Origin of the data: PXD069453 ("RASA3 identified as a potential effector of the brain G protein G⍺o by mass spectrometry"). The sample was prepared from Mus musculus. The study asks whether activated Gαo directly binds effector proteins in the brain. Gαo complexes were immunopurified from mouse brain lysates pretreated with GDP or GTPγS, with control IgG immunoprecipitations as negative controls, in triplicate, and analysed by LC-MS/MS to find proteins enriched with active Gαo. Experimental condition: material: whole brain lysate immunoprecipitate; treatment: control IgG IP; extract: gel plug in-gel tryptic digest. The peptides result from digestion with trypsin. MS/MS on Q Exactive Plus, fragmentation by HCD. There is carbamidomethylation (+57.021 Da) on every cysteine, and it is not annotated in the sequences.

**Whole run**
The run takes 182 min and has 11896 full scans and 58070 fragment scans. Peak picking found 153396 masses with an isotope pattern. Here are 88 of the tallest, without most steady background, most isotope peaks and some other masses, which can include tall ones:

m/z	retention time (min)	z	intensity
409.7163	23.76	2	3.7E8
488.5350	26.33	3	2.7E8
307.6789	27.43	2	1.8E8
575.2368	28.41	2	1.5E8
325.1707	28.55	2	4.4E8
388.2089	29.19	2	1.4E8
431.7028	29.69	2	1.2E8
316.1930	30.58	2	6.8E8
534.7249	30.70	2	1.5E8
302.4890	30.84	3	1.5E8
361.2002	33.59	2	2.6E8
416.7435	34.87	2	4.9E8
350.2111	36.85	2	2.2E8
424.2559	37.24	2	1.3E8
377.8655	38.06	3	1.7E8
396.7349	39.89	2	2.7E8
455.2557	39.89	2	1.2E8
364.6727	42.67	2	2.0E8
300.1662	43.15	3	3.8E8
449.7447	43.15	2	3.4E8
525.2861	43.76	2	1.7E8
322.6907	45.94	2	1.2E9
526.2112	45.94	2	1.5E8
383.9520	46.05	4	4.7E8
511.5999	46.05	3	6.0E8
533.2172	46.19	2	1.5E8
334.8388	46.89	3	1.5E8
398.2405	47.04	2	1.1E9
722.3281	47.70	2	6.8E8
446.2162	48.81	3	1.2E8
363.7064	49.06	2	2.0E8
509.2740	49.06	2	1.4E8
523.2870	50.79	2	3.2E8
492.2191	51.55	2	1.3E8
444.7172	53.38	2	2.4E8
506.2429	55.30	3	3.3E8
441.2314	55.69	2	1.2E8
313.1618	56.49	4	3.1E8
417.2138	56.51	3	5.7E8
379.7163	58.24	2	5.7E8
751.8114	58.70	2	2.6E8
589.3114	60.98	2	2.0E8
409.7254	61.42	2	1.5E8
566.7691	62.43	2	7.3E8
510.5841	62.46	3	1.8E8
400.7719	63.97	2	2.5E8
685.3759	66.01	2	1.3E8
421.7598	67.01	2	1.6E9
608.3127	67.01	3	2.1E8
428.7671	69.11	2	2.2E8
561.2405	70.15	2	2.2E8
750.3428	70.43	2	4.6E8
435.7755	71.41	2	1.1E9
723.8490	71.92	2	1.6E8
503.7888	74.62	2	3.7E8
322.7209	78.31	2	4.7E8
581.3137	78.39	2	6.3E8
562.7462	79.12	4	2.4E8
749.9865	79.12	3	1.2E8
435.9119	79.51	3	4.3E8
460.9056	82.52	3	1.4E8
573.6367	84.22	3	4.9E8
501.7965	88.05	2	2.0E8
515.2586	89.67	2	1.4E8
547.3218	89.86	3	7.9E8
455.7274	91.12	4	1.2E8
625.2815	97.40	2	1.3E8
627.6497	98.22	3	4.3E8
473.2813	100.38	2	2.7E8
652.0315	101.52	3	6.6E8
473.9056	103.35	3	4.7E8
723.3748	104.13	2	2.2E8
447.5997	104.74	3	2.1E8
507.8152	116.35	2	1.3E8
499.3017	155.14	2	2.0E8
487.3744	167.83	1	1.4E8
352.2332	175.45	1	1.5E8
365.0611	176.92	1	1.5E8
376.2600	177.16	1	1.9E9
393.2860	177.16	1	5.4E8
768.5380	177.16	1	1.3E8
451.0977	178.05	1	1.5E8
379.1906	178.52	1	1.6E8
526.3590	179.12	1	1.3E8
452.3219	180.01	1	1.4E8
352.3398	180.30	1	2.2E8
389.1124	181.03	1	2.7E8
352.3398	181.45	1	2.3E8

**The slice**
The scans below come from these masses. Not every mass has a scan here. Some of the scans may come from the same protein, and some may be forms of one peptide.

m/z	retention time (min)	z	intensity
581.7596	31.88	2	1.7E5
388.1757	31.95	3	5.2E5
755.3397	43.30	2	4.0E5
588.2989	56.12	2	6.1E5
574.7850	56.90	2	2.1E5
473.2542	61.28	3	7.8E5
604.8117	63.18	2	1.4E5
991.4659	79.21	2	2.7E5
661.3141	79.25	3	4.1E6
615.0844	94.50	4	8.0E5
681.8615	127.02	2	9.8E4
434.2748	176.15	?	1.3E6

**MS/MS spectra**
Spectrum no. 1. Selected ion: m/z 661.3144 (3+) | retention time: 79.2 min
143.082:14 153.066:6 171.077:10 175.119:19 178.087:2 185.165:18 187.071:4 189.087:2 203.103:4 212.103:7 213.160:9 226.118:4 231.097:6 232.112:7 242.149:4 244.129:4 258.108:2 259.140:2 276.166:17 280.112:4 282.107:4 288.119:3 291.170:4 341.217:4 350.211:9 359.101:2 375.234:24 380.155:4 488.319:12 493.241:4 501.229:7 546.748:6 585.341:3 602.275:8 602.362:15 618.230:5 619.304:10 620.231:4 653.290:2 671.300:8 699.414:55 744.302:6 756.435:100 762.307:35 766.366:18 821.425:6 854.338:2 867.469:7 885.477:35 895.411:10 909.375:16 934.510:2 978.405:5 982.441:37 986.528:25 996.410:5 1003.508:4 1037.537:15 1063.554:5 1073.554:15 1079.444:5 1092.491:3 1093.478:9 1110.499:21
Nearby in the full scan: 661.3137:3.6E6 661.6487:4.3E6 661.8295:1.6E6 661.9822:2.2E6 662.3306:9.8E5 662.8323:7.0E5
Ranking:
* AADKDTCFSTEGPNLVTR, probability 99%
Matched peaks:
143.082 14 b_2
153.066 6 ?
171.077 10 int(ST-H2O)
175.119 19 y_1
178.087 2 ?
185.165 18 int(LV-CO)
187.071 4 int(AD)
189.087 2 int(ST)
203.103 4 int(TE-CO)
212.103 7 int(PN)
213.160 9 int(LV)
226.118 4 ?
231.097 6 int(TE)
232.112 7 ?
242.149 4 ?
244.129 4 int(DK)
258.108 2 b_3
259.140 2 y_2-NH3
276.166 17 y_2
280.112 4 ?
282.107 4 ?
288.119 3 int(TEG)
291.170 4 ?
341.217 4 ?
350.211 9 y_6²⁺
359.101 2 ?
375.234 24 y_3
380.155 4 ?
488.319 12 y_4
493.241 4 ?
501.229 7 b_5
546.748 6 ?
585.341 3 ?
602.275 8 b_6
602.362 15 y_5
618.230 5 ?
619.304 10 ?
620.231 4 ?
653.290 2 ?
671.300 8 ?
699.414 55 y_6
744.302 6 b_7-H2O
756.435 100 y_7
762.307 35 b_7
766.366 18 ?
821.425 6 ?
854.338 2 ?
867.469 7 y_8-H2O
885.477 35 y_8
895.411 10 b_17-H2O²⁺
909.375 16 b_8
934.510 2 ?
978.405 5 b_9-H2O
982.441 37 ?
986.528 25 y_9
996.410 5 b_9
1003.508 4 ?
1037.537 15 ?
1063.554 5 ?
1073.554 15 y_10
1079.444 5 b_10-H2O
1092.491 3 ?
1093.478 9 ?
1110.499 21 ?

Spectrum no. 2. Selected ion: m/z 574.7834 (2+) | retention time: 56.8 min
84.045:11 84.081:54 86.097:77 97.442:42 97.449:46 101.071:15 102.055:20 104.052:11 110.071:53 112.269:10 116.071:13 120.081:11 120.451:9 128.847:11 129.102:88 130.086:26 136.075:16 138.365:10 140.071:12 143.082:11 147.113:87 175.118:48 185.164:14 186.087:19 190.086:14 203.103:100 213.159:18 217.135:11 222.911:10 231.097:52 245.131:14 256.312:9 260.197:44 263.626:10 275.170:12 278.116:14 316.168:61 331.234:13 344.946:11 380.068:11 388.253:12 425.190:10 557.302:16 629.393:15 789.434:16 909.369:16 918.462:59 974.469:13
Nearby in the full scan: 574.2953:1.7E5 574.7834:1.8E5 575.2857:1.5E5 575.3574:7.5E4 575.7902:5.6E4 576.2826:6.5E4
Ranking:
* TEECQLQLK, probability 99%
Matched peaks:
84.045 11 imm. E-H2O
84.081 54 imm. K-NH3
86.097 77 imm. L/I
97.442 42 ?
97.449 46 ?
101.071 15 imm. Q
102.055 20 imm. E
104.052 11 ?
110.071 53 ?
112.269 10 ?
116.071 13 ?
120.081 11 ?
120.451 9 ?
128.847 11 ?
129.102 88 y_1-H2O
130.086 26 y_1-NH3
136.075 16 ?
138.365 10 ?
140.071 12 ?
143.082 11 ?
147.113 87 y_1
175.118 48 ?
185.164 14 ?
186.087 19 ?
190.086 14 ?
203.103 100 a_2
213.159 18 ?
217.135 11 ?
222.911 10 ?
231.097 52 b_2
245.131 14 ?
256.312 9 ?
260.197 44 y_2
263.626 10 ?
275.170 12 ?
278.116 14 ?
316.168 61 ?
331.234 13 ?
344.946 11 ?
380.068 11 ?
388.253 12 y_3
425.190 10 ?
557.302 16 ?
629.393 15 y_5
789.434 16 y_6
909.369 16 ?
918.462 59 y_7
974.469 13 ?

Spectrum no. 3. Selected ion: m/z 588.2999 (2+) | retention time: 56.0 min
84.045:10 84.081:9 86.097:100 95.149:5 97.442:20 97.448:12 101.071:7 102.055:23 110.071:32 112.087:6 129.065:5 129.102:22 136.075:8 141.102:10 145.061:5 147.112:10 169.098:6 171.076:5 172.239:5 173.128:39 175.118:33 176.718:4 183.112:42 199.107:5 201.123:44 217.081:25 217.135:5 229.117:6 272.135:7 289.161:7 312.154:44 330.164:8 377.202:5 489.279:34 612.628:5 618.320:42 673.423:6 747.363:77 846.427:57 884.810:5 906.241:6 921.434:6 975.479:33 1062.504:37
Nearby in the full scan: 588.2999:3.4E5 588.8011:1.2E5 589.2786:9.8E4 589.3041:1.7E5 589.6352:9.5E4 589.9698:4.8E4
Ranking:
* LSEVEESINR, probability 99%
Matched peaks:
84.045 10 imm. E-H2O
84.081 9 ?
86.097 100 imm. L/I
95.149 5 ?
97.442 20 ?
97.448 12 ?
101.071 7 ?
102.055 23 imm. E
110.071 32 ?
112.087 6 imm. R-NH3
129.065 5 ?
129.102 22 ?
136.075 8 ?
141.102 10 ?
145.061 5 ?
147.112 10 ?
169.098 6 ?
171.076 5 ?
172.239 5 ?
173.128 39 a_2
175.118 33 y_1
176.718 4 ?
183.112 42 b_2-H2O
199.107 5 ?
201.123 44 b_2
217.081 25 int(SE)
217.135 5 ?
229.117 6 int(EV)
272.135 7 y_2-NH3
289.161 7 y_2
312.154 44 b_3-H2O
330.164 8 b_3
377.202 5 ?
489.279 34 y_4
612.628 5 ?
618.320 42 y_5
673.423 6 ?
747.363 77 y_6
846.427 57 y_7
884.810 5 ?
906.241 6 ?
921.434 6 ?
975.479 33 y_8
1062.504 37 y_9

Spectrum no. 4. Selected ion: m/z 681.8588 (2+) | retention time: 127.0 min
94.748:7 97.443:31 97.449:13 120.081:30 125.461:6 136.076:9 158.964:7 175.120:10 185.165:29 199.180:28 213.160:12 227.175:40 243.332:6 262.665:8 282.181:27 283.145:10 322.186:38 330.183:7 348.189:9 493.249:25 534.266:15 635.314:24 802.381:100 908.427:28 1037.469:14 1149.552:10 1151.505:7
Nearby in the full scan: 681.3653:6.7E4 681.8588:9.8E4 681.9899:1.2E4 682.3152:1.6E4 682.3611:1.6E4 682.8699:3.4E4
Ranking:
* ILVECLTPDFR, probability 99%
Matched peaks:
94.748 7 ?
97.443 31 ?
97.449 13 ?
120.081 30 imm. F
125.461 6 ?
136.076 9 ?
158.964 7 ?
175.120 10 y_1
185.165 29 int(LV-CO)
199.180 28 a_2
213.160 12 int(LV)
227.175 40 b_2
243.332 6 ?
262.665 8 ?
282.181 27 ?
283.145 10 ?
322.186 38 y_2
330.183 7 ?
348.189 9 ?
493.249 25 ?
534.266 15 y_4
635.314 24 y_5
802.381 100 ?
908.427 28 y_7
1037.469 14 y_8
1149.552 10 ?
1151.505 7 ?

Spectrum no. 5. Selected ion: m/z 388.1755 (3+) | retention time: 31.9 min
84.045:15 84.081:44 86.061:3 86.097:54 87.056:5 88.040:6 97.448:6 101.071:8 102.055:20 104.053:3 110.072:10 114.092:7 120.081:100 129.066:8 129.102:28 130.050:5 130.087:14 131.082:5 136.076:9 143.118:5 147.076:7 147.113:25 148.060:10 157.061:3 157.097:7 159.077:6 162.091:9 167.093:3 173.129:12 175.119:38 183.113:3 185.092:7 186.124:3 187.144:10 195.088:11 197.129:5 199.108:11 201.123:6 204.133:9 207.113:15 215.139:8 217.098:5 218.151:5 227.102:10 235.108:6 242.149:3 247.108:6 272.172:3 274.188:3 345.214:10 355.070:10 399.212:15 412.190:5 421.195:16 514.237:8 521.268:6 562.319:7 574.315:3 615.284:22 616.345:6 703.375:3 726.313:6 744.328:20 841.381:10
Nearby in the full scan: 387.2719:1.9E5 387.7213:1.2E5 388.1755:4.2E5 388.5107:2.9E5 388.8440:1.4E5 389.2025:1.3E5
Ranking:
* FSSPETDSHR, probability 99%
Matched peaks:
84.045 15 imm. E-H2O
84.081 44 ?
86.061 3 ?
86.097 54 ?
87.056 5 ?
88.040 6 imm. D
97.448 6 ?
101.071 8 ?
102.055 20 imm. E
104.053 3 ?
110.072 10 imm. H
114.092 7 ?
120.081 100 imm. F
129.066 8 ?
129.102 28 ?
130.050 5 ?
130.087 14 ?
131.082 5 ?
136.076 9 ?
143.118 5 ?
147.076 7 ?
147.113 25 ?
148.060 10 ?
157.061 3 ?
157.097 7 ?
159.077 6 ?
162.091 9 ?
167.093 3 ?
173.129 12 ?
175.119 38 y_1
183.113 3 ?
185.092 7 ?
186.124 3 ?
187.144 10 ?
195.088 11 ?
197.129 5 ?
199.108 11 ?
201.123 6 ?
204.133 9 ?
207.113 15 a_2
215.139 8 ?
217.098 5 b_2-H2O
218.151 5 ?
227.102 10 ?
235.108 6 b_2
242.149 3 ?
247.108 6 ?
272.172 3 ?
274.188 3 ?
345.214 10 ?
355.070 10 ?
399.212 15 y_3
412.190 5 y_7-H2O²⁺
421.195 16 y_7²⁺
514.237 8 y_4
521.268 6 ?
562.319 7 ?
574.315 3 ?
615.284 22 y_5
616.345 6 ?
703.375 3 ?
726.313 6 y_6-H2O
744.328 20 y_6
841.381 10 y_7

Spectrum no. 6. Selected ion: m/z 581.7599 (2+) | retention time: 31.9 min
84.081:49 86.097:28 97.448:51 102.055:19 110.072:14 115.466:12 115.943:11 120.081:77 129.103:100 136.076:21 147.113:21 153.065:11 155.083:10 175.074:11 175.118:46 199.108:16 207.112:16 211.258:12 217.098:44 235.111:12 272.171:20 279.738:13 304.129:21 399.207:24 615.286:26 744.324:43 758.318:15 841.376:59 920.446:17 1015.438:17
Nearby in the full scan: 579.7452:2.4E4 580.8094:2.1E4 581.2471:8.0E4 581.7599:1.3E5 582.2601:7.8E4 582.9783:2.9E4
Same neutral mass as scan 5, in a different charge state and at about the same time. The peaks in common include scan 5's b_2, y_1, y_3, y_5, y_6 and y_7.
Ranking:
* FSSPETDSHR, probability 99%
Matched peaks:
84.081 49 ?
86.097 28 ?
97.448 51 ?
102.055 19 imm. E
110.072 14 imm. H
115.466 12 ?
115.943 11 ?
120.081 77 imm. F
129.103 100 ?
136.076 21 ?
147.113 21 ?
153.065 11 ?
155.083 10 ?
175.074 11 ?
175.118 46 y_1
199.108 16 ?
207.112 16 a_2
211.258 12 ?
217.098 44 b_2-H2O
235.111 12 b_2
272.171 20 ?
279.738 13 ?
304.129 21 b_3-H2O
399.207 24 y_3
615.286 26 y_5
744.324 43 y_6
758.318 15 ?
841.376 59 y_7
920.446 17 ?
1015.438 17 y_9

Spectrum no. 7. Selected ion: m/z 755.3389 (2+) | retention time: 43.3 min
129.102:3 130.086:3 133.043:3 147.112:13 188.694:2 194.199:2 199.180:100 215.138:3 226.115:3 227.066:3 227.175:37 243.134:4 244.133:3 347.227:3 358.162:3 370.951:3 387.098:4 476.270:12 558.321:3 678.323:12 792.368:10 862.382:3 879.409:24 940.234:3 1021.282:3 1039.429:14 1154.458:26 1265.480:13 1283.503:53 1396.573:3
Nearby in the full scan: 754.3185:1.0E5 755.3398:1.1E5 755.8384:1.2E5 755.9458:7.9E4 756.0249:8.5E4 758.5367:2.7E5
Ranking:
* IIEDCSNSDETVK, probability 99%
Matched peaks:
129.102 3 y_1-H2O
130.086 3 y_1-NH3
133.043 3 imm. C(cam)
147.112 13 y_1
188.694 2 ?
194.199 2 ?
199.180 100 a_2
215.138 3 int(IE-CO)
226.115 3 ?
227.066 3 ?
227.175 37 b_2
243.134 4 int(IE)
244.133 3 ?
347.227 3 y_3
358.162 3 int(IED)
370.951 3 ?
387.098 4 ?
476.270 12 y_4
558.321 3 ?
678.323 12 y_6
792.368 10 y_7
862.382 3 y_8-NH3
879.409 24 y_8
940.234 3 ?
1021.282 3 ?
1039.429 14 y_9
1154.458 26 y_10
1265.480 13 y_11-H2O
1283.503 53 y_11
1396.573 3 y_12

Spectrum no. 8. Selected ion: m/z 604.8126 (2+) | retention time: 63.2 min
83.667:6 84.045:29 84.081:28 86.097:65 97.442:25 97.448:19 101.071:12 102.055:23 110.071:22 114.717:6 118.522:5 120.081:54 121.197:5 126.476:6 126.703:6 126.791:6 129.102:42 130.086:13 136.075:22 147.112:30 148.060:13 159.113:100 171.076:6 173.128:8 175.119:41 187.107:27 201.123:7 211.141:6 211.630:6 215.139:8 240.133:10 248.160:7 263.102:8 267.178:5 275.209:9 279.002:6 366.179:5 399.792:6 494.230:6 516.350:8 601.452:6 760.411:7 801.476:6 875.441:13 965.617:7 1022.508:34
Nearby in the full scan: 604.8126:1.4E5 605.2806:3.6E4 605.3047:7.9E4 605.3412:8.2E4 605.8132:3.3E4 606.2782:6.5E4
Ranking:
* SVFDEDLQKK, probability 99%
Matched peaks:
83.667 6 ?
84.045 29 imm. E-H2O
84.081 28 imm. K-NH3
86.097 65 imm. L/I
97.442 25 ?
97.448 19 ?
101.071 12 imm. Q
102.055 23 imm. E
110.071 22 ?
114.717 6 ?
118.522 5 ?
120.081 54 imm. F
121.197 5 ?
126.476 6 ?
126.703 6 ?
126.791 6 ?
129.102 42 y_1-H2O
130.086 13 y_1-NH3
136.075 22 ?
147.112 30 y_1
148.060 13 ?
159.113 100 a_2
171.076 6 ?
173.128 8 ?
175.119 41 ?
187.107 27 b_2
201.123 7 ?
211.141 6 ?
211.630 6 ?
215.139 8 ?
240.133 10 ?
248.160 7 ?
263.102 8 int(FD)
267.178 5 ?
275.209 9 y_2
279.002 6 ?
366.179 5 ?
399.792 6 ?
494.230 6 ?
516.350 8 y_4
601.452 6 ?
760.411 7 y_6
801.476 6 ?
875.441 13 y_7
965.617 7 ?
1022.508 34 y_8

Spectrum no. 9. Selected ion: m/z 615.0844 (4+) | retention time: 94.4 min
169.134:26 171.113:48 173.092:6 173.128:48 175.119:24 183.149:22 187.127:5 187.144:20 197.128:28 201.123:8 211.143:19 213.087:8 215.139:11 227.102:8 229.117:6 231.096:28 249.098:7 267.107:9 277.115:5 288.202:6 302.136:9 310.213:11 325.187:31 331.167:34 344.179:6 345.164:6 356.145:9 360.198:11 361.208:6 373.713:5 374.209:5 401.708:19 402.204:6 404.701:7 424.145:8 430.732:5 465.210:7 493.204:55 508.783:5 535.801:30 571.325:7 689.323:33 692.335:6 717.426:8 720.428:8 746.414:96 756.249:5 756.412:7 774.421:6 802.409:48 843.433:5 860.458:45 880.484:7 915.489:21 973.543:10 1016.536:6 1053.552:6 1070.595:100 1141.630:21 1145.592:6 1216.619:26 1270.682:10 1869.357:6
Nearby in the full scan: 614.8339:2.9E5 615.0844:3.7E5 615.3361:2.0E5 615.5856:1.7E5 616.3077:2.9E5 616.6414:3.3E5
Ranking:
* VTLN[Deamidated]QTVTILQEKGANLTDELR, probability 20%
* VTLNQ[Deamidated]TVTILQEKGANLTDELR, probability 5%
Matched peaks (best match):
169.134 26 ?
171.113 48 ?
173.092 6 ?
173.128 48 a_2
175.119 24 y_1
183.149 22 ?
187.127 5 ?
187.144 20 ?
197.128 28 ?
201.123 8 b_2
211.143 19 ?
213.087 8 ?
215.139 11 ?
227.102 8 ?
229.117 6 ?
231.096 28 ?
249.098 7 ?
267.107 9 ?
277.115 5 ?
288.202 6 y_2
302.136 9 ?
310.213 11 ?
325.187 31 ?
331.167 34 ?
344.179 6 ?
345.164 6 ?
356.145 9 ?
360.198 11 ?
361.208 6 ?
373.713 5 y_6²⁺
374.209 5 ?
401.708 19 ?
402.204 6 ?
404.701 7 ?
424.145 8 ?
430.732 5 y_7²⁺
465.210 7 ?
493.204 55 ?
508.783 5 ?
535.801 30 ?
571.325 7 ?
689.323 33 ?
692.335 6 ?
717.426 8 ?
720.428 8 ?
746.414 96 y_6
756.249 5 ?
756.412 7 ?
774.421 6 ?
802.409 48 ?
843.433 5 y_7-NH3
860.458 45 y_7
880.484 7 ?
915.489 21 ?
973.543 10 ?
1016.536 6 ?
1053.552 6 ?
1070.595 100 ?
1141.630 21 ?
1145.592 6 ?
1216.619 26 ?
1270.682 10 ?
1869.357 6 ?

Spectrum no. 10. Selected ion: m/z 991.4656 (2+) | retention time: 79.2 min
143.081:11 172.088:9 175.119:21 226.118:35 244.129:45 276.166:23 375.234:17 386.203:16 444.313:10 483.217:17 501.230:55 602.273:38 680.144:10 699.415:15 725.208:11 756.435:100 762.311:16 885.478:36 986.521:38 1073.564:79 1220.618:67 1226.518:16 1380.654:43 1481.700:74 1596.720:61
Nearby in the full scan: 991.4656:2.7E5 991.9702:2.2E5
The same neutral mass as scan 1, at another charge and at about the same time. Recurring here: scan 1's y_1, y_2, y_3, y_6, y_7, y_8, y_9 and y_10.
Ranking:
* AADKDTCFSTEGPNLVTR, probability 99%
Matched peaks:
143.081 11 b_2
172.088 9 ?
175.119 21 y_1
226.118 35 ?
244.129 45 int(DK)
276.166 23 y_2
375.234 17 y_3
386.203 16 b_4
444.313 10 ?
483.217 17 b_5-H2O
501.230 55 b_5
602.273 38 b_6
680.144 10 ?
699.415 15 y_6
725.208 11 ?
756.435 100 y_7
762.311 16 b_7
885.478 36 y_8
986.521 38 y_9
1073.564 79 y_10
1220.618 67 y_11
1226.518 16 ?
1380.654 43 y_12
1481.700 74 y_13
1596.720 61 y_14

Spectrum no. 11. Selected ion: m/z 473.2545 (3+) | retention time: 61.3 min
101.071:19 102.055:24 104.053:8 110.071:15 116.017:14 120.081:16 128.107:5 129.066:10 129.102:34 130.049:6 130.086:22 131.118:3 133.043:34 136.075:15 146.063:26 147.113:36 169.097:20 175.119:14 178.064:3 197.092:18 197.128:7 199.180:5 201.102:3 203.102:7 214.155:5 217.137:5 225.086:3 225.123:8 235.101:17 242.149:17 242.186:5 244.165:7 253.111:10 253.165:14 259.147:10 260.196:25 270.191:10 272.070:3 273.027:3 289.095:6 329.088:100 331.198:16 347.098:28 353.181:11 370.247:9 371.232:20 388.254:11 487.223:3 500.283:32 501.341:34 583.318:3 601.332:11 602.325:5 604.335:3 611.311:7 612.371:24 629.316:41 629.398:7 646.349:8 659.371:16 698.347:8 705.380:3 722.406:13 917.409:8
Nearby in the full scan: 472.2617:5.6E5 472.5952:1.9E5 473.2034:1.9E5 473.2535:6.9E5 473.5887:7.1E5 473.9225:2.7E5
Relative to scan 2, the neutral mass is about 269.19 Da heavier. Shared peaks include scan 2's y_1, y_2, y_3 and y_5. Shifted by that mass: scan 2's b_2 to 500.283 (b_4 here).
Ranking:
* LRTEECQLQLK, probability 99%
Matched peaks:
101.071 19 imm. Q
102.055 24 imm. E
104.053 8 ?
110.071 15 ?
116.017 14 ?
120.081 16 ?
128.107 5 ?
129.066 10 ?
129.102 34 y_1-H2O
130.049 6 ?
130.086 22 y_1-NH3
131.118 3 ?
133.043 34 imm. C(cam)
136.075 15 ?
146.063 26 ?
147.113 36 y_1
169.097 20 ?
175.119 14 ?
178.064 3 ?
197.092 18 ?
197.128 7 ?
199.180 5 ?
201.102 3 ?
203.102 7 ?
214.155 5 ?
217.137 5 ?
225.086 3 ?
225.123 8 ?
235.101 17 ?
242.149 17 ?
242.186 5 y_2-H2O
244.165 7 ?
253.111 10 ?
253.165 14 b_2-NH3
259.147 10 ?
260.196 25 y_2
270.191 10 b_2
272.070 3 ?
273.027 3 ?
289.095 6 ?
329.088 100 ?
331.198 16 ?
347.098 28 ?
353.181 11 ?
370.247 9 y_3-H2O
371.232 20 y_3-NH3
388.254 11 y_3
487.223 3 ?
500.283 32 b_4
501.341 34 y_4
583.318 3 ?
601.332 11 a_5
602.325 5 ?
604.335 3 ?
611.311 7 b_5-H2O
612.371 24 y_5-NH3
629.316 41 b_5
629.398 7 y_5
646.349 8 ?
659.371 16 ?
698.347 8 ?
705.380 3 ?
722.406 13 ?
917.409 8 b_7

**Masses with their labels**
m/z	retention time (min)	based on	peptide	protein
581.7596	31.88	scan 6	FSSPETDSHR	Cpt1a
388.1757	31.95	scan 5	FSSPETDSHR	Cpt1a
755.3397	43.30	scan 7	IIEDCSNSDETVK	Usp9x
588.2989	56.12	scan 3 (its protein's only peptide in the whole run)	LSEVEESINR	Commd1 (rests on one peptide)
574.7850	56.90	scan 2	TEECQLQLK	Ppp1r21
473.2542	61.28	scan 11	LRTEECQLQLK	Ppp1r21
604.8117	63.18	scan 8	SVFDEDLQKK	Ppp1r21
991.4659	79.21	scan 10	AADKDTCFSTEGPNLVTR	Alb
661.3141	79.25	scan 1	AADKDTCFSTEGPNLVTR	Alb
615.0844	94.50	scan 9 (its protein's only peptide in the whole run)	VTLN[Deamidated]QTVTILQEKGANLTDELR (only a guess)	Adgrv1, if the peptide is right (rests on one peptide)
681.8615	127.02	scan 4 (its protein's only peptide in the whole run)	ILVECLTPDFR	Lias (rests on one peptide)
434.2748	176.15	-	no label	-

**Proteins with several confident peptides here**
- Scans 2, 8 and 11: 3 peptides of Protein phosphatase 1 regulatory subunit 21 (Ppp1r21, Q3TDD9). These scans cover residues 106-115 and 195-205 of its 780 residues.